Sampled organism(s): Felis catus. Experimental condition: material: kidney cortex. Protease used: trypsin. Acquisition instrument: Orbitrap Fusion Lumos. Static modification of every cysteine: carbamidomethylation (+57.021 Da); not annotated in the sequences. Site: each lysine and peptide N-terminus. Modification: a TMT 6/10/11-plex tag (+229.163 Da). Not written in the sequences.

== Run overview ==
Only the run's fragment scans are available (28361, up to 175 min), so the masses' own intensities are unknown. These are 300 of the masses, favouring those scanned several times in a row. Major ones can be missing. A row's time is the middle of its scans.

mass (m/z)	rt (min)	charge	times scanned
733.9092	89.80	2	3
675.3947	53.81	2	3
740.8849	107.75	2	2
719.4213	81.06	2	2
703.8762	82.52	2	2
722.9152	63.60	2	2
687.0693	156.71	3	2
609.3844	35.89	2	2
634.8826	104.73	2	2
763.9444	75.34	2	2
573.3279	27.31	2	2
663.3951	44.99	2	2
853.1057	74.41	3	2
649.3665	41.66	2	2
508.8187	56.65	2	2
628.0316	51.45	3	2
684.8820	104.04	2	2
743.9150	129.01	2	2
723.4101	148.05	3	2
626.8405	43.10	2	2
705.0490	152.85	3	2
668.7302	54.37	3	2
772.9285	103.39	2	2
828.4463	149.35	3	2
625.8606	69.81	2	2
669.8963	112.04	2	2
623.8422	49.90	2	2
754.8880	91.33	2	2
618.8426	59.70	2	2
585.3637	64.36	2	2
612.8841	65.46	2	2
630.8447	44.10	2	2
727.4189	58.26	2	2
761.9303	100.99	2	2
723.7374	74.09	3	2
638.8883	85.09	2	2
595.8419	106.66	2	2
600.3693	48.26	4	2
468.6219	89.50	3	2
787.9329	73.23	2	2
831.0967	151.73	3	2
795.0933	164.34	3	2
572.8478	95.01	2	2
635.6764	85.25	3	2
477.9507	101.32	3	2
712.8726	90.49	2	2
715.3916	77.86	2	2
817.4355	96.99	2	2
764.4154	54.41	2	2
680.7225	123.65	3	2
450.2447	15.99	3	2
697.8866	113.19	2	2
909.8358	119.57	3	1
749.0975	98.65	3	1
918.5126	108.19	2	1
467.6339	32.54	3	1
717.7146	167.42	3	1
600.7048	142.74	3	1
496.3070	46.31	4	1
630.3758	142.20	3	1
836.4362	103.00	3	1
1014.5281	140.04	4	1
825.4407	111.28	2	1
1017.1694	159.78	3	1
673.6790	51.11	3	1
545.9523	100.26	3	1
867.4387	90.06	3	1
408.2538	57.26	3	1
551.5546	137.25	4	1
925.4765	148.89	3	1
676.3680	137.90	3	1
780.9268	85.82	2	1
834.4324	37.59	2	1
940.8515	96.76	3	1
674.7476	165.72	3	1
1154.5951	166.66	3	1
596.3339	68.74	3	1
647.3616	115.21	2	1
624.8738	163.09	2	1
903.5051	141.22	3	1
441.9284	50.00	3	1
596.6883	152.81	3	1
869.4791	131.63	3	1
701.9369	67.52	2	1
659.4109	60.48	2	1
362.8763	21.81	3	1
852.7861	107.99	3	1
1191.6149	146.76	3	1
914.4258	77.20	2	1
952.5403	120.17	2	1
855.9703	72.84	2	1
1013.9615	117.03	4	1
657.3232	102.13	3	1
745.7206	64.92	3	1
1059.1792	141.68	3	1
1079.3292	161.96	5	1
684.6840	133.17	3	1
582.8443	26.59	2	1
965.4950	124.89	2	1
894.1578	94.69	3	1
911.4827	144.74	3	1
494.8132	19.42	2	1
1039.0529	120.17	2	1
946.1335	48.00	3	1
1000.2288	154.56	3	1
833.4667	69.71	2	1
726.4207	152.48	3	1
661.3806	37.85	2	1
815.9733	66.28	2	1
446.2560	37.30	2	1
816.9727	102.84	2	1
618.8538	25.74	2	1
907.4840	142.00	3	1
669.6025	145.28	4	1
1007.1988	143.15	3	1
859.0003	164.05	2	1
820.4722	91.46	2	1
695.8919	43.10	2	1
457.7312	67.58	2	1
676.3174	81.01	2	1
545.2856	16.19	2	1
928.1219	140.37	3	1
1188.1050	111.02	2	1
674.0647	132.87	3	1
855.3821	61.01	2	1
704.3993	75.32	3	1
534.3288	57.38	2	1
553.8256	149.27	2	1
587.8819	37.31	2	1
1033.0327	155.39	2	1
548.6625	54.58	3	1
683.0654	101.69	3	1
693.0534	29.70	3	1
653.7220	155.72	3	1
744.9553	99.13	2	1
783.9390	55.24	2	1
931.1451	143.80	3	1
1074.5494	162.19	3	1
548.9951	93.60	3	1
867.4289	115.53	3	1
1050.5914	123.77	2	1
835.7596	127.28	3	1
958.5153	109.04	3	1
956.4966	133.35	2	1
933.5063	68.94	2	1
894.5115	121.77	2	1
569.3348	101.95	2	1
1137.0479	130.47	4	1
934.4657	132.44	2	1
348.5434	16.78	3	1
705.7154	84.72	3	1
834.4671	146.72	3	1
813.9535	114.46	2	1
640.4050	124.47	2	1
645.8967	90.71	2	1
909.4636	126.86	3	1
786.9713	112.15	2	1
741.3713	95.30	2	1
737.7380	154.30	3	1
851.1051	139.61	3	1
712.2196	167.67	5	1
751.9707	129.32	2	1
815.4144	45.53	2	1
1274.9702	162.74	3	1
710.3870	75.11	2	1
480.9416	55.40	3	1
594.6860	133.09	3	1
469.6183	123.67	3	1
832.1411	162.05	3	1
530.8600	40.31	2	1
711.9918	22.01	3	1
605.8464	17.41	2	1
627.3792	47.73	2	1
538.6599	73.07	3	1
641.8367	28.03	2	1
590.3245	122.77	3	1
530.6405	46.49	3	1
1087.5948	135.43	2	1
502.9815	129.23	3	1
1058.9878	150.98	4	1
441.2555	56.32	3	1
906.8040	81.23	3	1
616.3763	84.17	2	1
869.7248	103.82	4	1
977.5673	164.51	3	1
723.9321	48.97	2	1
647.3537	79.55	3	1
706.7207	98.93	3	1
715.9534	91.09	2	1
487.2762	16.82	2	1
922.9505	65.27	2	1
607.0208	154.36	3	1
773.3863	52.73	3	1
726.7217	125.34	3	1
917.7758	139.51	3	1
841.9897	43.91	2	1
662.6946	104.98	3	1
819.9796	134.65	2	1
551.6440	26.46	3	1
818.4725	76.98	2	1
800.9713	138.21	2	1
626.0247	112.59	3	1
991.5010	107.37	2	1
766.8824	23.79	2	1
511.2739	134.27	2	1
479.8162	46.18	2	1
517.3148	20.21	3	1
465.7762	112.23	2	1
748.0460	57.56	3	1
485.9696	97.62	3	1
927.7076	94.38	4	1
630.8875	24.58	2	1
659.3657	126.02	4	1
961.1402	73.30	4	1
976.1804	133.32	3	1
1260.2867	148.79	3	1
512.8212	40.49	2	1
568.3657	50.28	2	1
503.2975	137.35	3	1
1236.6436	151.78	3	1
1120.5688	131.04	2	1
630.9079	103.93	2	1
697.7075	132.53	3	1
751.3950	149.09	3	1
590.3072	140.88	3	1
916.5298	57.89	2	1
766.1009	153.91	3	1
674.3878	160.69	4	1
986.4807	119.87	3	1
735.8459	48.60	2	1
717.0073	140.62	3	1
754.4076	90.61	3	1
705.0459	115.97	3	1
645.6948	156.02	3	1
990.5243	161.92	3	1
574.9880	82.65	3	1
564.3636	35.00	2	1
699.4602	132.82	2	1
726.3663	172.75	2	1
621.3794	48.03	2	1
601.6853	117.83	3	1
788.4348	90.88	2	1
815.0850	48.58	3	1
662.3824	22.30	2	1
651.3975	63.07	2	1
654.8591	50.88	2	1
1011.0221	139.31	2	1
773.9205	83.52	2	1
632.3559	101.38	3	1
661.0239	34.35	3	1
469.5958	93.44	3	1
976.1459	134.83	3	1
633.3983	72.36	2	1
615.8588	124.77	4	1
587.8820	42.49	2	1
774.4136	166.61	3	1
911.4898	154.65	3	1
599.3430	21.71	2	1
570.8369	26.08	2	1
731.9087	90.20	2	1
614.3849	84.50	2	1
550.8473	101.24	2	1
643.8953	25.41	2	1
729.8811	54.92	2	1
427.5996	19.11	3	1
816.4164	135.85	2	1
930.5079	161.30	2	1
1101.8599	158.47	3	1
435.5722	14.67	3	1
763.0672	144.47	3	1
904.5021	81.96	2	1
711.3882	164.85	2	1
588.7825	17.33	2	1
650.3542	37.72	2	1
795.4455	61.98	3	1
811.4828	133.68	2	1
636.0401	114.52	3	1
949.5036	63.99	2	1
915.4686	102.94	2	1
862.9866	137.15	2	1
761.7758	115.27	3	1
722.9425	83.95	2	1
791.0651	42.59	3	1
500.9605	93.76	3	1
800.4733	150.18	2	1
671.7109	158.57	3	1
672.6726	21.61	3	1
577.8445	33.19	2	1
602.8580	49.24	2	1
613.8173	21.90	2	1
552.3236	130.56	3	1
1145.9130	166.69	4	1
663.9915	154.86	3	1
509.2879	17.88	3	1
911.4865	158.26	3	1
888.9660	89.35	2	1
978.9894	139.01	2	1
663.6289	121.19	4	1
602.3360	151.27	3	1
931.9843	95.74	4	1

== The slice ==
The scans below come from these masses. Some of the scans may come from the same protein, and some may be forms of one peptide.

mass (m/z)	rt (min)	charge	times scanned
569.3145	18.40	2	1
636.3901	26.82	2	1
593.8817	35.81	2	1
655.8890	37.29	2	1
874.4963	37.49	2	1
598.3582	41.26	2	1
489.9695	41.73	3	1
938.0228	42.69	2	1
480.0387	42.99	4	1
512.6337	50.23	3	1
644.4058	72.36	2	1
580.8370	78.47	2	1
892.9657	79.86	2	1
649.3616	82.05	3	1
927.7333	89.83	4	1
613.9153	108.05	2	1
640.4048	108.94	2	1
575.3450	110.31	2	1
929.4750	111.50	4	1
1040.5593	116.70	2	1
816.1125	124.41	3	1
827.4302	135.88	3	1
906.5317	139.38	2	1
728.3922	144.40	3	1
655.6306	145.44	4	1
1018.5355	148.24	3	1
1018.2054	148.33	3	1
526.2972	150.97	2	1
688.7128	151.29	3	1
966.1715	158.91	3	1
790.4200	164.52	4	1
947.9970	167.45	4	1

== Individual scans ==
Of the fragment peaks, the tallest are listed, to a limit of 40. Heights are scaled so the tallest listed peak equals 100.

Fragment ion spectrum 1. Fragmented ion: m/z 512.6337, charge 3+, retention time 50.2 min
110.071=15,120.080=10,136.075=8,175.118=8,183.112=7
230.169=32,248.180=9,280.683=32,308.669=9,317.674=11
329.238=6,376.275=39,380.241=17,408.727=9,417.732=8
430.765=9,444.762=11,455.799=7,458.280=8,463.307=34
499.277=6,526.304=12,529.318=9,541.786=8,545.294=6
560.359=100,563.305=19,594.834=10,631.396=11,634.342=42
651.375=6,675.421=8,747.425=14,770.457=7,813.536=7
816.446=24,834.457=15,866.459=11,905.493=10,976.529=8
Peptide matches: {"VM[Oxidation]SALSAAPSK": "very high, 99%"}
Source protein: MICOS complex subunit MIC13 (A0ABI7ZTI4)
Fragment annotation:
| m/z | ion |
|---|---|
| 230.169 | whole tag |
| 280.683 | y3^2 |
| 329.238 | b1 |
| 376.275 | y1 |
| 463.307 | y2 |
| 545.294 | b3-H2O |
| 560.359 | y3 |
| 563.305 | b3 |
| 631.396 | y4 |
| 634.342 | b4 |
| 747.425 | b5 |
| 770.457 | b6-CH4SO |
| 816.446 | b6-H2O |
| 834.457 | b6 |
| 905.493 | b7 |
| 976.529 | b8 |

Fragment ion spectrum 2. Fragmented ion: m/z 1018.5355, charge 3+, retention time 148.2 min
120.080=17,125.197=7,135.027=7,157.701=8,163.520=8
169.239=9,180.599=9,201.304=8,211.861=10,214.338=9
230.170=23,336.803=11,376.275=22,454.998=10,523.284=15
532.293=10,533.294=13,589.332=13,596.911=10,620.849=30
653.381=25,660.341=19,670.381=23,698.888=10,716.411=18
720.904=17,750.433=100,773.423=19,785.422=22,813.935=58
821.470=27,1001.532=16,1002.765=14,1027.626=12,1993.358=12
Peptide matches: {"RLEWPLSEVTEGVFETEAPGGYK selected as M+1": "very low, 35%"}
Source protein: VOC domain-containing protein (CALB2, A0ABI8ANG1), if the peptide is right
Fragment annotation:
| m/z | ion |
|---|---|
| 120.080 | imm F |
| 230.170 | whole tag |
| 376.275 | y1 |
| 620.849 | b8^2 |
| 653.381 | y4 |
| 670.381 | b9^2 |
| 720.904 | b10^2 |
| 750.433 | y5 |
| 785.422 | b11^2 |
| 813.935 | b12^2 |
| 821.470 | y6 |
| 1001.532 | b15^2 |

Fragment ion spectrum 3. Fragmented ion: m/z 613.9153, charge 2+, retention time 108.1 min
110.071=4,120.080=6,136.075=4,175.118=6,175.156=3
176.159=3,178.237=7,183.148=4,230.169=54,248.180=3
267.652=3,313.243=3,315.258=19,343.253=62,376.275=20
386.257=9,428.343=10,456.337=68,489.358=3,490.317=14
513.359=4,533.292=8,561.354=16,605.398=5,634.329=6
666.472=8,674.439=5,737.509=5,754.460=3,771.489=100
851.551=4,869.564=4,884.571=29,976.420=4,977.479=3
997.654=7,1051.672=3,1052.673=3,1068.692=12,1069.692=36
Peptide matches: {"LLPLANK": "very high, 99%"}
Source protein: Chromosome 11 open reading frame 54 (CD1H11orf54, A0ABI7XIT2)
Fragment annotation:
| m/z | ion |
|---|---|
| 230.169 | whole tag |
| 315.258 | a1 |
| 343.253 | b1 |
| 376.275 | y1 |
| 428.343 | a2 |
| 456.337 | b2 |
| 490.317 | y2 |
| 561.354 | y3 |
| 605.398 | p-NH3^2 |
| 666.472 | b4 |
| 674.439 | y4 |
| 737.509 | b5 |
| 754.460 | y5-NH3 |
| 771.489 | y5 |
| 851.551 | b6 |
| 884.571 | y6 |

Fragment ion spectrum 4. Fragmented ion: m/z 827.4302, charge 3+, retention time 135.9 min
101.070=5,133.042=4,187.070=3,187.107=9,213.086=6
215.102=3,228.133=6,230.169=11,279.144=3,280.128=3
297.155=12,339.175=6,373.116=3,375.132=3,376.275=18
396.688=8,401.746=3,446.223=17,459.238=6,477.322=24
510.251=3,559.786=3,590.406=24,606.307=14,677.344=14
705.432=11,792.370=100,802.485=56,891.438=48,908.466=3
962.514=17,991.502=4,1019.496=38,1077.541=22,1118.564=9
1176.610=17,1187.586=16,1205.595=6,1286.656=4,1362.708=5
Peptide matches: {"DNFADVQVSVVDCPDLTK": "very high, 99%"}
Source protein: Chromosome 11 open reading frame 54 (CD1H11orf54, A0ABI7XIT2)
Fragment annotation:
| m/z | ion |
|---|---|
| 101.070 | imm Q |
| 133.042 | imm C(cam) |
| 187.070 | internal-AD |
| 187.107 | internal-VS |
| 213.086 | internal-PD |
| 215.102 | internal-DV |
| 228.133 | internal-VQ |
| 230.169 | whole tag |
| 373.116 | internal-DCP |
| 375.132 | internal-VDC |
| 376.275 | y1 |
| 401.746 | y5^2 |
| 459.238 | b2 |
| 477.322 | y2 |
| 590.406 | y3 |
| 606.307 | b3 |
| 677.344 | b4 |
| 705.432 | y4 |
| 792.370 | b5 |
| 802.485 | y5 |
| 891.438 | b6 |
| 962.514 | y6 |
| 991.502 | a7 |
| 1019.496 | b7 |
| 1077.541 | y7 |
| 1118.564 | b8 |
| 1176.610 | y8 |
| 1187.586 | b9-H2O |
| 1205.595 | b9 |
| 1286.656 | b10-H2O |
| 1362.708 | y10 |

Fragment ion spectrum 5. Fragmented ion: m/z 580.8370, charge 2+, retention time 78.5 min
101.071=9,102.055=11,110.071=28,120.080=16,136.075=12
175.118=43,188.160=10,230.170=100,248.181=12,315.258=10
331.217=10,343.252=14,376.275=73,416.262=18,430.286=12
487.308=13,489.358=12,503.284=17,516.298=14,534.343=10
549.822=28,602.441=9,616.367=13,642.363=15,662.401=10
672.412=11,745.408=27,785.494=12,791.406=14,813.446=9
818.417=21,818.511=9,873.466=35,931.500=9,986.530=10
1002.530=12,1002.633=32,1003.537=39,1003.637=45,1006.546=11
Peptide matches: {"ICLEQLR": "very high, 99%"}
Source protein: RING-type E3 ubiquitin transferase (TRIM56, A0ABI7W8R6)
Fragment annotation:
| m/z | ion |
|---|---|
| 101.071 | imm Q |
| 102.055 | imm E |
| 175.118 | y1 |
| 230.170 | whole tag |
| 315.258 | a1 |
| 343.252 | b1 |
| 416.262 | y3 |
| 503.284 | b2 |
| 616.367 | b3 |
| 745.408 | b4 |
| 818.417 | y6 |
| 873.466 | b5 |

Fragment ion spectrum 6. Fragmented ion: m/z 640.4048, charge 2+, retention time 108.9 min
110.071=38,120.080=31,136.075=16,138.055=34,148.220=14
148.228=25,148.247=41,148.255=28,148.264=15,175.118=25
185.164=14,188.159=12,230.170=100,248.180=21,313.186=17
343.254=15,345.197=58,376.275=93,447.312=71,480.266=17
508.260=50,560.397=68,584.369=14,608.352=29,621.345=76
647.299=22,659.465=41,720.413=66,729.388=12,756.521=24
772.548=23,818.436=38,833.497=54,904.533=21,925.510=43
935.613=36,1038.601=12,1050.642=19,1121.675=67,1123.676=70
Peptide matches: {"DYLVLAK": "very high, 99%"}
Source protein: Long-chain-fatty-acid--CoA ligase ACSBG1 (ACSBG1, A0ABI7Z3X1)
Fragment annotation:
| m/z | ion |
|---|---|
| 136.075 | imm Y |
| 230.170 | whole tag |
| 345.197 | b1 |
| 376.275 | y1 |
| 447.312 | y2 |
| 480.266 | a2 |
| 508.260 | b2 |
| 560.397 | y3 |
| 621.345 | b3 |
| 659.465 | y4 |
| 720.413 | b4 |
| 772.548 | y5 |
| 833.497 | b5 |
| 904.533 | b6 |
| 935.613 | y6 |

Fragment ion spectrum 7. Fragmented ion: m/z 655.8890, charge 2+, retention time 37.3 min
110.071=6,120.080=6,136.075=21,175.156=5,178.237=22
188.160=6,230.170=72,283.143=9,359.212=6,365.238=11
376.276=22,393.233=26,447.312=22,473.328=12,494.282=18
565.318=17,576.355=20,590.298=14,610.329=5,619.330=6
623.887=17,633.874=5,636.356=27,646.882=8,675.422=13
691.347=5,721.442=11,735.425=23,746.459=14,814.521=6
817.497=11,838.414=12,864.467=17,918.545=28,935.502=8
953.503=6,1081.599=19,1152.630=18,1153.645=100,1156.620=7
Peptide matches: {"YENVTVK": "moderate, 70%", "YGSLDVAK": "very low, 15%"}
The evidence is split between these peptides.
Source protein: DDHD domain-containing protein (PITPNM3, A0ABI8AE40), if the peptide is right
Fragment annotation for the leading candidate:
| m/z | ion |
|---|---|
| 136.075 | imm Y |
| 230.170 | whole tag |
| 365.238 | a1 |
| 376.276 | y1 |
| 393.233 | b1 |
| 494.282 | a2 |
| 646.882 | p-H2O^2 |
| 918.545 | y6 |
| 935.502 | b6 |

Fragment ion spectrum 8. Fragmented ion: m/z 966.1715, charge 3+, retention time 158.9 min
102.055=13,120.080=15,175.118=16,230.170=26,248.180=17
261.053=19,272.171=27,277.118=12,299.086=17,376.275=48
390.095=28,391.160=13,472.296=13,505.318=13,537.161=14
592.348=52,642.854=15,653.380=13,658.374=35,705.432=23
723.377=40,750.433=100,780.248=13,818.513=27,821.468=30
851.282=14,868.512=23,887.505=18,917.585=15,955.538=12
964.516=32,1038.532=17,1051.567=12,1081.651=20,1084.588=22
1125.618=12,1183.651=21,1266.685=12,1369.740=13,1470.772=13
Peptide matches: {"LEWPLSEVTEGVFETEAPGGYK": "very high, 99%"}
Source protein: VOC domain-containing protein (CALB2, A0ABI8ANG1)
Fragment annotation:
| m/z | ion |
|---|---|
| 102.055 | imm E |
| 120.080 | imm F |
| 230.170 | whole tag |
| 277.118 | internal-FE |
| 376.275 | y1 |
| 472.296 | b2 |
| 653.380 | y4 |
| 658.374 | b3 |
| 750.433 | y5 |
| 821.468 | y6 |
| 868.512 | b5 |
| 955.538 | b6 |
| 1051.567 | y8 |
| 1084.588 | b7 |
| 1183.651 | b8 |
| 1266.685 | b9-H2O |
| 1470.772 | b11 |

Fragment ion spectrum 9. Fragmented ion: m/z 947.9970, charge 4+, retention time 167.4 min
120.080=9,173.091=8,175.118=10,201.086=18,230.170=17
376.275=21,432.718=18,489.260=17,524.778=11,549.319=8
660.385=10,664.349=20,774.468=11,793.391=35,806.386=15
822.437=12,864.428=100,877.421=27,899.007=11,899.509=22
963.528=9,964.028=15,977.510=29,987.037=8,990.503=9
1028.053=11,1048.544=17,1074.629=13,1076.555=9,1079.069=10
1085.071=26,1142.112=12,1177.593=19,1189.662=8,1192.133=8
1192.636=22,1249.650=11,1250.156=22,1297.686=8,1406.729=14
Peptide matches: {"TAFDEAIAELDTLNEESYKDSTLIMQLLR selected as M+1": "moderate, 75%", "TAFDEAIAELDTLN[Deamidated]EESYKDSTLIMQLLR": "very low, 15%"}
Source protein: 14-3-3 domain-containing protein (YWHAB, A0ABI7YDN1)
Fragment annotation for the leading candidate:
| m/z | ion |
|---|---|
| 120.080 | imm F |
| 173.091 | internal-EA-CO |
| 175.118 | y1 |
| 201.086 | internal-EA |
| 230.170 | whole tag |
| 549.319 | b3 |
| 660.385 | y5 |
| 664.349 | b4 |
| 793.391 | b5 |
| 864.428 | b6 |
| 899.007 | y13^2 |
| 899.509 | y13^2 isotope |
| 963.528 | y14^2 |
| 964.028 | y14^2 isotope |
| 977.510 | b7 |
| 1028.053 | y15^2 |
| 1048.544 | b8 |
| 1074.629 | y9 |
| 1076.555 | y16-NH3^2 |
| 1085.071 | y16^2 |
| 1177.593 | b9 |
| 1189.662 | y10 |
| 1192.133 | y18^2 |
| 1192.636 | y18^2 isotope |
| 1249.650 | y19^2 |
| 1250.156 | y19^2 isotope |
| 1297.686 | y20-NH3^2 |

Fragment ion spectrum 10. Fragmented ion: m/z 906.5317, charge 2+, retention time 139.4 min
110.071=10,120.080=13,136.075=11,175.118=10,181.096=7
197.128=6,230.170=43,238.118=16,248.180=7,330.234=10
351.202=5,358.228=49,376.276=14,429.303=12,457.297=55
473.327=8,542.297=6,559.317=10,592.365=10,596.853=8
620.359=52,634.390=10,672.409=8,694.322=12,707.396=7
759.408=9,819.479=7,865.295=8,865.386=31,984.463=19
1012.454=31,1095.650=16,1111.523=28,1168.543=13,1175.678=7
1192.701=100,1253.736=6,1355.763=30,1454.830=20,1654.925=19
Peptide matches: {"QVYPPINVLPSLSR": "very high, 99%"}
Source protein: Vacuolar proton pump subunit B (ATP6V1B1, A0ABI7XNK7)
Fragment annotation:
| m/z | ion |
|---|---|
| 136.075 | imm Y |
| 175.118 | y1 |
| 230.170 | whole tag |
| 330.234 | a1 |
| 358.228 | b1 |
| 429.303 | a2 |
| 457.297 | b2 |
| 542.297 | y5-NH3 |
| 559.317 | y5 |
| 592.365 | a3 |
| 596.853 | y11^2 |
| 620.359 | b3 |
| 634.390 | internal-PPINVL |
| 672.409 | y6 |
| 1095.650 | y10 |
| 1175.678 | y11-NH3 |
| 1192.701 | y11 |
| 1253.736 | b9 |
| 1355.763 | y12 |
| 1454.830 | y13 |

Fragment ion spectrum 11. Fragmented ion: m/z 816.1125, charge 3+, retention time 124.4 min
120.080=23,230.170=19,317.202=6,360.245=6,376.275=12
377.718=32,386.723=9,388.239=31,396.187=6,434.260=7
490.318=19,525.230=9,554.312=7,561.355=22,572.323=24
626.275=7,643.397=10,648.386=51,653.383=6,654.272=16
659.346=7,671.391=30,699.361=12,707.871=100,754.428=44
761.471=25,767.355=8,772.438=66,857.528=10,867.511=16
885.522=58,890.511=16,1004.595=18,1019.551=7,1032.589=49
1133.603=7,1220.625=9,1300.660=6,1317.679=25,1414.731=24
Peptide matches: {"SAPSVTLFPPSNEELSANK": "very high, 99%"}
Source protein: Ig lambda variable (A0A291NH97)
Fragment annotation:
| m/z | ion |
|---|---|
| 120.080 | imm F |
| 230.170 | whole tag |
| 317.202 | b1 |
| 360.245 | a2 |
| 376.275 | y1 |
| 388.239 | b2 |
| 396.187 | internal-PPSN |
| 490.318 | y2 |
| 525.230 | internal-PPSNE |
| 554.312 | b4-H2O |
| 561.355 | y3 |
| 572.323 | b4 |
| 643.397 | a5 |
| 648.386 | y4 |
| 653.383 | b5-H2O |
| 654.272 | internal-PPSNEE |
| 659.346 | y10^2 |
| 671.391 | b5 |
| 699.361 | y11-NH3^2 |
| 707.871 | y11^2 |
| 754.428 | b6-H2O |
| 761.471 | y5 |
| 772.438 | b6 |
| 857.528 | a7 |
| 867.511 | b7-H2O |
| 885.522 | b7 |
| 890.511 | y6 |
| 1004.595 | a8 |
| 1019.551 | y7 |
| 1032.589 | b8 |
| 1133.603 | y8 |
| 1220.625 | y9 |
| 1300.660 | y10-NH3 |
| 1317.679 | y10 |
| 1414.731 | y11 |

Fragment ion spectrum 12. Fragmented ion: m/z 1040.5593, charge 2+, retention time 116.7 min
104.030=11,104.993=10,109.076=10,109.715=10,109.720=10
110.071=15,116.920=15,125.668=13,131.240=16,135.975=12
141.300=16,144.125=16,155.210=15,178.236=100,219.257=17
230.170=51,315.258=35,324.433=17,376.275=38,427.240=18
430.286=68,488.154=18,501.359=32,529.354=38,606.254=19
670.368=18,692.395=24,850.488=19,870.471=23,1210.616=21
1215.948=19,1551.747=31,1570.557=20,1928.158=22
Peptide matches: {"ISVPEDIYNQGCVK": "high, 90%"}
Source protein: acetyl-CoA carboxylase (ACACB, A0ABI8AE72)
Fragment annotation:
| m/z | ion |
|---|---|
| 230.170 | whole tag |
| 315.258 | a1 |
| 376.275 | y1 |
| 430.286 | b2 |
| 501.359 | a3 |
| 529.354 | b3 |
| 692.395 | y4 |
| 870.471 | b6 |

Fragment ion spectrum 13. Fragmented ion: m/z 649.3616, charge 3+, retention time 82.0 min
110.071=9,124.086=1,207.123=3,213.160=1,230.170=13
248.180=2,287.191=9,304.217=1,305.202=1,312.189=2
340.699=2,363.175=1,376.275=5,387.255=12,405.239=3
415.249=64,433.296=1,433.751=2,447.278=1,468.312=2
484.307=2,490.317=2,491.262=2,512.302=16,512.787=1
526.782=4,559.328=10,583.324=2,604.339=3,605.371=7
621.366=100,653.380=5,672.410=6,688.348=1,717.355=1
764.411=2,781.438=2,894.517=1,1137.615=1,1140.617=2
Peptide matches: {"LTDIHGN[Deamidated]ALQYNK": "very high, 98%"}
Source protein: 3'(2'),5'-bisphosphate nucleotidase 1 (BPNT1, A0ABI7W311)
Fragment annotation:
| m/z | ion |
|---|---|
| 110.071 | imm H |
| 230.170 | whole tag |
| 376.275 | y1 |
| 405.239 | b5^2 |
| 433.751 | b6^2 |
| 490.317 | y2 |
| 491.262 | b7^2 |
| 526.782 | b8^2 |
| 559.328 | b3 |
| 583.324 | b9^2 |
| 653.380 | y3 |
| 672.410 | b4 |
| 764.411 | y4-NH3 |
| 781.438 | y4 |
| 894.517 | y5 |
| 1137.615 | y8 |

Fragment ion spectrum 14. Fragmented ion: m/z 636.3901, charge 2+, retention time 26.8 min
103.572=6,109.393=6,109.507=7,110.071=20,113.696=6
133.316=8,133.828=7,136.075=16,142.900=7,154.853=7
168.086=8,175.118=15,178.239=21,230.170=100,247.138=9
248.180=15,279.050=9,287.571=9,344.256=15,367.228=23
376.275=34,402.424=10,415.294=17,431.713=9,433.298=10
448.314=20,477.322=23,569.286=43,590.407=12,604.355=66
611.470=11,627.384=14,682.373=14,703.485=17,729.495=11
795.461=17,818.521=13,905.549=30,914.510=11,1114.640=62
Peptide matches: {"HSDLITK": "very high, 99%"}
Source protein: acetyl-CoA carboxylase (ACACB, A0ABI8AE72)
Fragment annotation:
| m/z | ion |
|---|---|
| 110.071 | imm H |
| 230.170 | whole tag |
| 367.228 | b1 |
| 376.275 | y1 |
| 477.322 | y2 |
| 569.286 | b3 |
| 590.407 | y3 |
| 627.384 | p-H2O^2 |
| 682.373 | b4 |
| 703.485 | y4 |
| 795.461 | b5 |
| 818.521 | y5 |
| 905.549 | y6 |

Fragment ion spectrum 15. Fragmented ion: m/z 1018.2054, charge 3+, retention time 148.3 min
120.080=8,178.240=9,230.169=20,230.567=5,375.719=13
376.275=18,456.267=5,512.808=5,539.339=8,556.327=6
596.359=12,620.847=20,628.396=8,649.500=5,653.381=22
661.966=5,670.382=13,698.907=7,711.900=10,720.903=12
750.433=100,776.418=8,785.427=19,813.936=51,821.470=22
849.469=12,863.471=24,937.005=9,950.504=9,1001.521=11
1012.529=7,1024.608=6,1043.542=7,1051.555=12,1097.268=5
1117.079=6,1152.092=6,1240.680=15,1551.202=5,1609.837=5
Relative to scan 8, the neutral mass is about 156.10 Da heavier. Shared peaks include that scan's y1, y4, y5, y6 and y8. Shifted by that mass: scan 8's b2 to 628.396 (b3 here), b5 to 1024.608 (b6 here), b7 to 1240.680 (b8 here).
Peptide matches: {"RLEWPLSEVTEGVFETEAPGGYK": "very high, 99%"}
Source protein: VOC domain-containing protein (CALB2, A0ABI8ANG1)
Fragment annotation:
| m/z | ion |
|---|---|
| 120.080 | imm F |
| 230.169 | whole tag |
| 375.719 | y5^2 |
| 376.275 | y1 |
| 456.267 | b5^2 |
| 512.808 | b6^2 |
| 539.339 | y2 |
| 556.327 | b7^2 |
| 596.359 | y3 |
| 620.847 | b8^2 |
| 628.396 | b3 |
| 653.381 | y4 |
| 670.382 | b9^2 |
| 711.900 | b10-H2O^2 |
| 720.903 | b10^2 |
| 750.433 | y5 |
| 776.418 | b11-H2O^2 |
| 785.427 | b11^2 |
| 813.936 | b12^2 |
| 821.470 | y6 |
| 863.471 | b13^2 |
| 937.005 | b14^2 |
| 950.504 | y7 |
| 1001.521 | b15^2 |
| 1012.529 | p-NH3^3 |
| 1024.608 | b6 |
| 1043.542 | b16-NH3^2 |
| 1051.555 | y8 |
| 1152.092 | b18^2 |
| 1240.680 | b8 |
| 1609.837 | b12-NH3 |

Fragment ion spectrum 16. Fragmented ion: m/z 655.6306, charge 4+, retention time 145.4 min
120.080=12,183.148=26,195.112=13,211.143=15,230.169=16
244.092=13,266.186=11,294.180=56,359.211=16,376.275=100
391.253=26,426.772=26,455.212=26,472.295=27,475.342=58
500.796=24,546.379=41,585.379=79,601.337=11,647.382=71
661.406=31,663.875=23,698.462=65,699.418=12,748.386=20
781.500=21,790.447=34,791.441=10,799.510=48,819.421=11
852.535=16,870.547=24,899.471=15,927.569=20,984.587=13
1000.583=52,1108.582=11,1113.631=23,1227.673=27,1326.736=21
Peptide matches: {"EIIITAGGENVPPVPIEDAVK": "very high, 99%"}
Source protein: Long-chain-fatty-acid--CoA ligase ACSBG1 (ACSBG1, A0ABI7Z3X1)
Fragment annotation:
| m/z | ion |
|---|---|
| 183.148 | internal-PI-CO |
| 195.112 | internal-PP |
| 211.143 | internal-PI |
| 230.169 | whole tag |
| 244.092 | internal-EN |
| 294.180 | internal-VPP |
| 359.211 | b1 |
| 376.275 | y1 |
| 455.212 | internal-PIED |
| 472.295 | b2 |
| 475.342 | y2 |
| 500.796 | y7^2 |
| 546.379 | y3 |
| 585.379 | b3 |
| 647.382 | y10^2 |
| 661.406 | y4 |
| 698.462 | b4 |
| 781.500 | b5-H2O |
| 790.447 | y5 |
| 791.441 | y5 isotope |
| 799.510 | b5 |
| 852.535 | b6-H2O |
| 870.547 | b6 |
| 927.569 | b7 |
| 984.587 | b8 |
| 1000.583 | y7 |
| 1113.631 | b9 |
| 1227.673 | b10 |
| 1326.736 | b11 |

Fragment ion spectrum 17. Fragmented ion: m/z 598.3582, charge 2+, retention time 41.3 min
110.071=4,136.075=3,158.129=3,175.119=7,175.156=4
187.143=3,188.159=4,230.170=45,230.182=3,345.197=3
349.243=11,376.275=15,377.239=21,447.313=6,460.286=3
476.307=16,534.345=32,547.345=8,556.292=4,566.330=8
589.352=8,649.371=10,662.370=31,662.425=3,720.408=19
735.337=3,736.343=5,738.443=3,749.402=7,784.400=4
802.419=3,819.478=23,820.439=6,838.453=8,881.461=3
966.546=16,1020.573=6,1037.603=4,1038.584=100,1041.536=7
Peptide matches: {"FVADSAK": "very high, 99%"}
Source protein: Succinate--CoA ligase [GDP-forming] subunit beta, mitochondrial (SUCLG2, A0ABI7W7C0)
Fragment annotation:
| m/z | ion |
|---|---|
| 230.170 | whole tag |
| 349.243 | a1 |
| 376.275 | y1 |
| 377.239 | b1 |
| 447.313 | y2 |
| 476.307 | b2 |
| 534.345 | y3 |
| 547.345 | b3 |
| 589.352 | p-H2O^2 |
| 649.371 | y4 |
| 662.370 | b4 |
| 720.408 | y5 |
| 749.402 | b5 |
| 819.478 | y6 |
| 820.439 | b6 |

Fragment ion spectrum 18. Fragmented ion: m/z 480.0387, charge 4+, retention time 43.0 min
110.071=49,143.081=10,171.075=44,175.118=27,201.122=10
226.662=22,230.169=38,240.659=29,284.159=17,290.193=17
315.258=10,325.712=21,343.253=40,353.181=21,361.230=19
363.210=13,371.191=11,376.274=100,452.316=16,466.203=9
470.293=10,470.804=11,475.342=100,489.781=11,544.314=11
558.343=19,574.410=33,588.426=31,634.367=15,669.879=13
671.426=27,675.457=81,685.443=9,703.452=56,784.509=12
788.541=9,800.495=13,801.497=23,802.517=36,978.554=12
Peptide matches: {"LHVAAAEGHVEVVK": "very high, 99%"}
Source protein: glutaminase (GLS, A0ABI7ZHV7)
Fragment annotation:
| m/z | ion |
|---|---|
| 110.071 | imm H |
| 143.081 | internal-AA |
| 230.169 | whole tag |
| 240.659 | b2^2 |
| 290.193 | b3^2 |
| 315.258 | a1 |
| 325.712 | b4^2 |
| 343.253 | b1 |
| 361.230 | b5^2 |
| 376.274 | y1 |
| 452.316 | a2 |
| 470.293 | y6^2 |
| 475.342 | y2 |
| 489.781 | b8^2 |
| 574.410 | y3 |
| 634.367 | y10^2 |
| 669.879 | y11^2 |
| 685.443 | y4-H2O |
| 703.452 | y4 |
| 784.509 | y5-H2O |
| 802.517 | y5 |
| 978.554 | b8 |

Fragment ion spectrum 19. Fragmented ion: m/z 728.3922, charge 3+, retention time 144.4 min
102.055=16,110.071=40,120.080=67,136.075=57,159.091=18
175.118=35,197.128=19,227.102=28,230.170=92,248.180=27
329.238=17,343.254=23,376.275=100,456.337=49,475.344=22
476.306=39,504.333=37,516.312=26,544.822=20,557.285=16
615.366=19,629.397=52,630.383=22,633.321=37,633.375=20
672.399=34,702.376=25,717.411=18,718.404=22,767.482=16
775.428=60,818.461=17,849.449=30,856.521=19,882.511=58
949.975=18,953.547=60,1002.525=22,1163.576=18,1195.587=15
Peptide matches: not identified

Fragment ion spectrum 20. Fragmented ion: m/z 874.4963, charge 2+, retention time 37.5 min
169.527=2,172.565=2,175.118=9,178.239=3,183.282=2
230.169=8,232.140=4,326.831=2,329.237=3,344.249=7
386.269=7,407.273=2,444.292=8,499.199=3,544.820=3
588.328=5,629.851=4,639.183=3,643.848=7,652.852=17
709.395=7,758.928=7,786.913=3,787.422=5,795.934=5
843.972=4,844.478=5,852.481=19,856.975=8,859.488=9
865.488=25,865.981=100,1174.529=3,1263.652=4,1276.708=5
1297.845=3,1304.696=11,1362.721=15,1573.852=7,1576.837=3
Peptide matches: {"RVGSSATTVSEIVGR": "very high, 99%"}
Source protein: Long-chain-fatty-acid--CoA ligase ACSBG1 (ACSBG1, A0ABI7Z3X1)
Fragment annotation:
| m/z | ion |
|---|---|
| 175.118 | y1 |
| 230.169 | whole tag |
| 232.140 | y2 |
| 386.269 | b1 |
| 444.292 | y4 |
| 544.820 | b9^2 |
| 588.328 | b10^2 |
| 643.848 | b11-H2O^2 |
| 652.852 | b11^2 |
| 709.395 | b12^2 |
| 758.928 | b13^2 |
| 865.488 | p-H2O^2 |
| 865.981 | p-NH3^2 |
| 1263.652 | y13 |
| 1276.708 | a11 |
| 1304.696 | b11 |
| 1362.721 | y14 |
| 1573.852 | b14 |

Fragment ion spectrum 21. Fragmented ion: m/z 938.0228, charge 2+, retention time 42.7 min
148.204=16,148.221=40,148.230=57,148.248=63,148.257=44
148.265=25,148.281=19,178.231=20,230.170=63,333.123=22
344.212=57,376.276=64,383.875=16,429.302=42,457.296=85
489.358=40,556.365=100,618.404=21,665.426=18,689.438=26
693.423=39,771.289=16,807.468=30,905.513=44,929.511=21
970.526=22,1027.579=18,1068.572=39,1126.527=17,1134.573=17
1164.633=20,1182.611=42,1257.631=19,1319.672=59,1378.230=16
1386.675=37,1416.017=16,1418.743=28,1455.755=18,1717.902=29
Peptide matches: {"NIVHNYSEAEIK": "very high, 99%"}
Source protein: ENTH domain-containing protein (EPN1, A0ABI7ZUU4)
Fragment annotation:
| m/z | ion |
|---|---|
| 230.170 | whole tag |
| 344.212 | b1 |
| 376.276 | y1 |
| 429.302 | a2 |
| 457.296 | b2 |
| 489.358 | y2 |
| 556.365 | b3 |
| 618.404 | y3 |
| 665.426 | a4 |
| 689.438 | y4 |
| 693.423 | b4 |
| 807.468 | b5 |
| 905.513 | y6 |
| 929.511 | p-NH3^2 |
| 970.526 | b6 |
| 1068.572 | y7 |
| 1182.611 | y8 |
| 1257.631 | b9 |
| 1319.672 | y9 |
| 1386.675 | b10 |
| 1418.743 | y10 |

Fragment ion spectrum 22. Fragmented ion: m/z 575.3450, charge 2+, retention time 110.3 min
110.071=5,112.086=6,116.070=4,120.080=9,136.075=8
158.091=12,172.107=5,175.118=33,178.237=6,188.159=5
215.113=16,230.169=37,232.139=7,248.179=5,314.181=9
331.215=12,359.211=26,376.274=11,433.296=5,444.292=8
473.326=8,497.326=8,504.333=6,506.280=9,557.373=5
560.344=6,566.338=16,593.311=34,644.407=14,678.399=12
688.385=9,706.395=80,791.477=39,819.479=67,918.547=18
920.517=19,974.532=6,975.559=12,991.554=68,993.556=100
Peptide matches: {"EFSILVGR": "very high, 99%"}
Source protein: Protein S100-A9 (A0ABI7X6K8)
Fragment annotation:
| m/z | ion |
|---|---|
| 112.086 | imm R-NH3 |
| 120.080 | imm F |
| 158.091 | y1-NH3 |
| 175.118 | y1 |
| 215.113 | y2-NH3 |
| 230.169 | whole tag |
| 232.139 | y2 |
| 314.181 | y3-NH3 |
| 359.211 | b1 |
| 444.292 | y4 |
| 506.280 | b2 |
| 557.373 | y5 |
| 566.338 | p-H2O^2 |
| 593.311 | b3 |
| 644.407 | y6 |
| 678.399 | a4 |
| 688.385 | b4-H2O |
| 706.395 | b4 |
| 791.477 | y7 |
| 819.479 | b5 |
| 918.547 | b6 |
| 975.559 | b7 |

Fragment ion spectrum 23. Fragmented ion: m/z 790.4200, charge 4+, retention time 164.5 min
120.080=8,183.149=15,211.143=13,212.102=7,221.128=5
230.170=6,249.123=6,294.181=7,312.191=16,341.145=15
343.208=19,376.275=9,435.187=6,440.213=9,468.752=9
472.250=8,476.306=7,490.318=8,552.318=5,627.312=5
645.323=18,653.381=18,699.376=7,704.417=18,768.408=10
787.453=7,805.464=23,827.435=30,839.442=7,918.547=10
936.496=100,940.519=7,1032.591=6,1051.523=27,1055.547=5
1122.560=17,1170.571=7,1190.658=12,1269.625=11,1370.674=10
Peptide matches: {"FVLDTLNASPNEVVFLDDIGANLEPAR": "very high, 99%"}
Source protein: AB hydrolase-1 domain-containing protein (EPHX2, A0ABI7ZL20)
Fragment annotation:
| m/z | ion |
|---|---|
| 120.080 | imm F |
| 212.102 | internal-PN |
| 230.170 | whole tag |
| 341.145 | internal-PNE |
| 343.208 | y3 |
| 440.213 | internal-PNEV |
| 472.250 | y4 |
| 476.306 | b2 |
| 699.376 | y6 |
| 704.417 | b4 |
| 787.453 | b5-H2O |
| 805.464 | b5 |
| 827.435 | y8 |
| 918.547 | b6 |
| 940.519 | y9 |
| 1032.591 | b7 |
| 1055.547 | y10 |
| 1170.571 | y11 |
| 1190.658 | b9 |

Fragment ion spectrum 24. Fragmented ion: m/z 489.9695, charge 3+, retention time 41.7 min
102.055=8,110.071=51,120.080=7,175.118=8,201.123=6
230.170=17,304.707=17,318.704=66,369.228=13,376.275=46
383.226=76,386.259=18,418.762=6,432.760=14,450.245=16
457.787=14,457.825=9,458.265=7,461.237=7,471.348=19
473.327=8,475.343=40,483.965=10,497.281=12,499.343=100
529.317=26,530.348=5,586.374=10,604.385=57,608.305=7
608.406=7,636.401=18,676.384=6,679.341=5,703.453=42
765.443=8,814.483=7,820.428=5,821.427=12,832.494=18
Peptide matches: {"VGLHEVEVK": "very high, 99%"}
Source protein: Complement C3 (C3, A0ABI8ASN1)
Fragment annotation:
| m/z | ion |
|---|---|
| 102.055 | imm E |
| 110.071 | imm H |
| 230.170 | whole tag |
| 318.704 | b4^2 |
| 376.275 | y1 |
| 383.226 | b5^2 |
| 386.259 | b2 |
| 432.760 | b6^2 |
| 471.348 | a3 |
| 475.343 | y2 |
| 483.965 | p-H2O^3 |
| 497.281 | b7^2 |
| 499.343 | b3 |
| 586.374 | y3-H2O |
| 604.385 | y3 |
| 608.406 | a4 |
| 636.401 | b4 |
| 703.453 | y4 |
| 765.443 | b5 |
| 814.483 | y5-H2O |
| 832.494 | y5 |

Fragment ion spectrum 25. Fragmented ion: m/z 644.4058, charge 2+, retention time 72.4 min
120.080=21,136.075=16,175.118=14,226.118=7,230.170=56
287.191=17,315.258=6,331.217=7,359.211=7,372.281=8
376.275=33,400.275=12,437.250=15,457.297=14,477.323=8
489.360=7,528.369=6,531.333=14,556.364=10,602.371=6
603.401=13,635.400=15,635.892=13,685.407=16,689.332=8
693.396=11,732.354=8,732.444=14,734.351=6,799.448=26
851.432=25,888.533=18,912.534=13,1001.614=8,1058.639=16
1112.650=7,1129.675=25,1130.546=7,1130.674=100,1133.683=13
Peptide matches: {"GLGVENLK": "very high, 99%"}
Source protein: acetyl-CoA carboxylase (ACACB, A0ABI8AE72)
Fragment annotation:
| m/z | ion |
|---|---|
| 230.170 | whole tag |
| 287.191 | b1 |
| 372.281 | a2 |
| 376.275 | y1 |
| 400.275 | b2 |
| 457.297 | b3 |
| 489.360 | y2 |
| 528.369 | a4 |
| 556.364 | b4 |
| 603.401 | y3 |
| 635.400 | p-H2O^2 |
| 635.892 | p-NH3^2 |
| 685.407 | b5 |
| 732.444 | y4 |
| 799.448 | b6 |
| 888.533 | y6 |
| 912.534 | b7 |
| 1001.614 | y7 |

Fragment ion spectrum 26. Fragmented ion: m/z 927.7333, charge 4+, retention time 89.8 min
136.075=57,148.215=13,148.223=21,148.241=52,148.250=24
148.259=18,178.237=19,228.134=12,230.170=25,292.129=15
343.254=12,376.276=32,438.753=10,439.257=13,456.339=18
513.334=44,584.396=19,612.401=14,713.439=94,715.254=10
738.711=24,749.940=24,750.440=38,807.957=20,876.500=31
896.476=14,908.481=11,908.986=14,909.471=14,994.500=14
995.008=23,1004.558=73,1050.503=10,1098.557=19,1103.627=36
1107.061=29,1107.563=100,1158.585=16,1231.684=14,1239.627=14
Peptide matches: {"ILQEYQVQYTPQGDSDN[Deamidated]GKENQTVHK": "high, 90%"}
Source protein: glutaminase (GLS, A0ABI7ZHV7)
Fragment annotation:
| m/z | ion |
|---|---|
| 136.075 | imm Y |
| 228.134 | internal-QV |
| 230.170 | whole tag |
| 292.129 | internal-YQ |
| 343.254 | b1 |
| 376.276 | y1 |
| 456.339 | b2 |
| 513.334 | y2 |
| 584.396 | b3 |
| 612.401 | y3 |
| 713.439 | b4 |
| 749.940 | y9^2 |
| 750.440 | y9^2 isotope |
| 876.500 | b5 |
| 908.481 | y12^2 |
| 908.986 | y12^2 isotope |
| 994.500 | y14^2 |
| 995.008 | y14^2 isotope |
| 1004.558 | b6 |
| 1098.557 | y16-NH3^2 |
| 1103.627 | b7 |
| 1107.061 | y16^2 |
| 1231.684 | b8 |

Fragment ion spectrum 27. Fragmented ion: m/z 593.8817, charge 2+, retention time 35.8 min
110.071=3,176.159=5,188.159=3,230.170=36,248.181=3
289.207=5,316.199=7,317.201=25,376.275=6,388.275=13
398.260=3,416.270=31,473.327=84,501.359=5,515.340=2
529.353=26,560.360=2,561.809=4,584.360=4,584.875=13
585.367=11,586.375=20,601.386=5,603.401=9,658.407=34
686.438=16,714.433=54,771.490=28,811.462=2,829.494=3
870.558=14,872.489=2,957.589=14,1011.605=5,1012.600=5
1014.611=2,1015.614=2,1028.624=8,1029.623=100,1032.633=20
Peptide matches: {"SVLGQPK": "very high, 99%"}
Source protein: Ig lambda variable (A0A291NH97)
Fragment annotation:
| m/z | ion |
|---|---|
| 230.170 | whole tag |
| 289.207 | a1 |
| 317.201 | b1 |
| 376.275 | y1 |
| 388.275 | a2 |
| 398.260 | b2-H2O |
| 416.270 | b2 |
| 473.327 | y2 |
| 501.359 | a3 |
| 529.353 | b3 |
| 584.360 | y3-NH3 |
| 584.875 | p-H2O^2 |
| 585.367 | p-NH3^2 |
| 586.375 | b4 |
| 601.386 | y3 |
| 658.407 | y4 |
| 686.438 | a5 |
| 714.433 | b5 |
| 771.490 | y5 |
| 870.558 | y6 |

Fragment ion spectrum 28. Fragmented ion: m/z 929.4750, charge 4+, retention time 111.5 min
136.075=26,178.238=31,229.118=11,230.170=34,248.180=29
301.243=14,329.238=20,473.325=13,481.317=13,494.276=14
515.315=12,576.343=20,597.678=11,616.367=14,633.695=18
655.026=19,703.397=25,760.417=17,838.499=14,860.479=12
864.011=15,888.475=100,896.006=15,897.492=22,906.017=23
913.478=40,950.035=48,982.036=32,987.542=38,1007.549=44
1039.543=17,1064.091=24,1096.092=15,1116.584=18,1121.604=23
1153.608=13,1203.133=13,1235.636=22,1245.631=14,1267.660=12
Peptide matches: {"VWTSGQVEEYDLDGDDINSRVEM[Oxidation]KPK selected as M+1": "very low, 30%"}
Source protein: Aquaporin-1 (AQP1, A0ABI7XLC5), if the peptide is right
Fragment annotation:
| m/z | ion |
|---|---|
| 136.075 | imm Y |
| 229.118 | internal-VE |
| 230.170 | whole tag |
| 301.243 | a1 |
| 329.238 | b1 |
| 473.325 | y2 |
| 515.315 | b2 |
| 597.678 | y11^3 |
| 616.367 | b3 |
| 655.026 | y13^3 |
| 703.397 | b4 |
| 760.417 | b5 |
| 838.499 | y10^2 |
| 860.479 | a6 |
| 864.011 | y11-CH4SO^2 |
| 888.475 | b6 |
| 896.006 | y11^2 |
| 950.035 | y13-CH4SO^2 |
| 982.036 | y13^2 |
| 987.542 | b7 |
| 1007.549 | y14-CH4SO^2 |
| 1039.543 | y14^2 |
| 1064.091 | y15-CH4SO^2 |
| 1096.092 | y15^2 |
| 1116.584 | b8 |
| 1121.604 | y16-CH4SO^2 |
| 1153.608 | y16^2 |
| 1245.631 | b9 |

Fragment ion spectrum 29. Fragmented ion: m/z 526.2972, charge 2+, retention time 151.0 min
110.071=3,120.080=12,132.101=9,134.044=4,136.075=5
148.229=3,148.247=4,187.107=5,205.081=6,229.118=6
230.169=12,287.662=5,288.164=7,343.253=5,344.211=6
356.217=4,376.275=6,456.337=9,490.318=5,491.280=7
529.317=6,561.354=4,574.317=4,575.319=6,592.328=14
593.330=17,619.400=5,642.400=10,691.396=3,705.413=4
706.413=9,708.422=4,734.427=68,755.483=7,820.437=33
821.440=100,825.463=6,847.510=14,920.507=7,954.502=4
Peptide matches: no peptide assigned

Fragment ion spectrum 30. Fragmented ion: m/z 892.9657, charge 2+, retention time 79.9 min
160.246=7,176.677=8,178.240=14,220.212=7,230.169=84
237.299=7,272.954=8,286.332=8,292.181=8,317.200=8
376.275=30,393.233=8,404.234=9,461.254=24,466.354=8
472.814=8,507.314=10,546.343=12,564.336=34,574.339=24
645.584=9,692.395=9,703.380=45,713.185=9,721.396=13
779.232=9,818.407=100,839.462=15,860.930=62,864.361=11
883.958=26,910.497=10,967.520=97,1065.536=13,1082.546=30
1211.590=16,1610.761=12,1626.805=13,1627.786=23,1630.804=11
Peptide matches: unidentified

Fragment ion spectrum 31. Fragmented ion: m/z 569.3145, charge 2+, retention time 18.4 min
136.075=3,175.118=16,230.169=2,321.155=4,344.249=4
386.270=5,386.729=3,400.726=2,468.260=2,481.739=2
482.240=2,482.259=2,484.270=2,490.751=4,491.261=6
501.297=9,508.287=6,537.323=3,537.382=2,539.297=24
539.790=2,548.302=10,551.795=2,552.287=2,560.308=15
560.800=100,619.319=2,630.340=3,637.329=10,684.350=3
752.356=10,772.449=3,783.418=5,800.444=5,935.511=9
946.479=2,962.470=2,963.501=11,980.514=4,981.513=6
Peptide matches: {"RDEAVYR": "very high, 99%"}
Source protein: Long-chain-fatty-acid--CoA ligase ACSBG1 (ACSBG1, A0ABI7Z3X1)
Fragment annotation:
| m/z | ion |
|---|---|
| 136.075 | imm Y |
| 175.118 | y1 |
| 230.169 | whole tag |
| 321.155 | y2-NH3 |
| 386.270 | b1 |
| 400.726 | b5^2 |
| 482.259 | b6^2 |
| 484.270 | b2-NH3 |
| 491.261 | y4-NH3 |
| 501.297 | b2 |
| 508.287 | y4 |
| 560.308 | p-H2O^2 |
| 560.800 | p-NH3^2 |
| 619.319 | y5-H2O |
| 630.340 | b3 |
| 637.329 | y5 |
| 684.350 | b4-NH3 |
| 752.356 | y6 |
| 772.449 | a5 |
| 783.418 | b5-NH3 |
| 800.444 | b5 |
| 935.511 | a6 |
| 946.479 | b6-NH3 |
| 963.501 | b6 |

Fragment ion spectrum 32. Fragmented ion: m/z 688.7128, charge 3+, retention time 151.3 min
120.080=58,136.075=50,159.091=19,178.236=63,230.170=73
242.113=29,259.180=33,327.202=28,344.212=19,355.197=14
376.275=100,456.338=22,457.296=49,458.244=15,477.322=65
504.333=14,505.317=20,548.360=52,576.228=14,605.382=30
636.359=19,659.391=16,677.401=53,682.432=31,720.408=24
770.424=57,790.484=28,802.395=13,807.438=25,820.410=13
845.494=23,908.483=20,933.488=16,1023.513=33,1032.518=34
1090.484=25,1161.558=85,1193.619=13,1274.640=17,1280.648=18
Peptide matches: {"NLPTDFDEILEATK": "very high, 99%"}
Source protein: PID domain-containing protein (DAB1, A0ABI8A7I3)
Fragment annotation:
| m/z | ion |
|---|---|
| 120.080 | imm F |
| 230.170 | whole tag |
| 344.212 | b1 |
| 376.275 | y1 |
| 457.296 | b2 |
| 477.322 | y2 |
| 548.360 | y3 |
| 576.228 | internal-PTDFD |
| 659.391 | y4-H2O |
| 677.401 | y4 |
| 770.424 | b5 |
| 790.484 | y5 |
| 1032.518 | b7 |
| 1161.558 | b8 |
| 1274.640 | b9 |

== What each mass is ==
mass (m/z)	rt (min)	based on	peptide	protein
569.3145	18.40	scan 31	RDEAVYR	ACSBG1
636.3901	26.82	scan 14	HSDLITK	ACACB
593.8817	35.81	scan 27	SVLGQPK	Ig lambda variable (A0A291NH97)
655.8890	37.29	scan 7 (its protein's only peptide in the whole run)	YENVTVK (uncertain)	PITPNM3, if the peptide is right (rests on one peptide)
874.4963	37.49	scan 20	RVGSSATTVSEIVGR	ACSBG1
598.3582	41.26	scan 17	FVADSAK	SUCLG2
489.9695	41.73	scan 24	VGLHEVEVK	Complement C3 (A0ABI8ASN1)
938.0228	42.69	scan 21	NIVHNYSEAEIK	EPN1
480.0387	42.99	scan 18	LHVAAAEGHVEVVK	GLS
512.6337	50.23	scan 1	VM[Oxidation]SALSAAPSK	MICOS complex subunit MIC13 (A0ABI7ZTI4)
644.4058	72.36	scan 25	GLGVENLK	ACACB
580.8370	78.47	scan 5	ICLEQLR	TRIM56
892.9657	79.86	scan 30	unlabelled	-
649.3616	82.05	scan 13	LTDIHGN[Deamidated]ALQYNK	BPNT1
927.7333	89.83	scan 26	ILQEYQVQYTPQGDSDN[Deamidated]GKENQTVHK	GLS
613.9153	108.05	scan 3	LLPLANK	CD1H11orf54
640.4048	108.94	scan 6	DYLVLAK	ACSBG1
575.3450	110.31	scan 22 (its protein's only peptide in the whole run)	EFSILVGR	Protein S100-A9 (A0ABI7X6K8) (rests on one peptide)
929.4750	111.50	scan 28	VWTSGQVEEYDLDGDDINSRVEM[Oxidation]KPK selected as M+1 (only a guess)	AQP1, if the peptide is right
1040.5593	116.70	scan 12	ISVPEDIYNQGCVK	ACACB
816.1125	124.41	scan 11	SAPSVTLFPPSNEELSANK	Ig lambda variable (A0A291NH97)
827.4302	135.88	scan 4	DNFADVQVSVVDCPDLTK	CD1H11orf54
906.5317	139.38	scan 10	QVYPPINVLPSLSR	ATP6V1B1
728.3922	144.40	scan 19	unlabelled	-
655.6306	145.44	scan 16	EIIITAGGENVPPVPIEDAVK	ACSBG1
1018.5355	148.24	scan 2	RLEWPLSEVTEGVFETEAPGGYK selected as M+1 (only a guess)	CALB2, if the peptide is right
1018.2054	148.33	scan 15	RLEWPLSEVTEGVFETEAPGGYK	CALB2
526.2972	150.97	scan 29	unlabelled	-
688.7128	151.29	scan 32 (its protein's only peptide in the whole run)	NLPTDFDEILEATK	DAB1 (rests on one peptide)
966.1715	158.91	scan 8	LEWPLSEVTEGVFETEAPGGYK	CALB2
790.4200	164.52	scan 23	FVLDTLNASPNEVVFLDDIGANLEPAR	EPHX2
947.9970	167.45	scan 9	TAFDEAIAELDTLNEESYKDSTLIMQLLR selected as M+1 (modification uncertain)	YWHAB

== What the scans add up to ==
- Scans 3 and 4: 2 peptides of Chromosome 11 open reading frame 54 (CD1H11orf54, A0ABI7XIT2). These scans cover residues 9-26 and 51-57 of its 298 residues.
- Scans 6, 16, 20 and 31: 4 peptides of Long-chain-fatty-acid--CoA ligase ACSBG1 (ACSBG1, A0ABI7Z3X1). These scans cover residues 497-503, 636-656 and 706-727 of its 792 residues.
- Scans 8 and 15: 2 peptides of VOC domain-containing protein (CALB2, A0ABI8ANG1). These scans cover residues 109-131 of its 343 residues. Scan 2 may belong here too.
- Scans 11 and 27: 2 peptides of Ig lambda variable (A0A291NH97). These scans cover residues 124-149 of its 188 residues.
- Scans 12, 14 and 25: 3 peptides of acetyl-CoA carboxylase (ACACB, A0ABI8AE72). These scans cover residues 420-433, 1546-1552 and 1900-1907 of its 2456 residues.
- Scans 18 and 26: 2 peptides of glutaminase (GLS, A0ABI7ZHV7). These scans cover residues 593-606 and 641-666 of its 672 residues.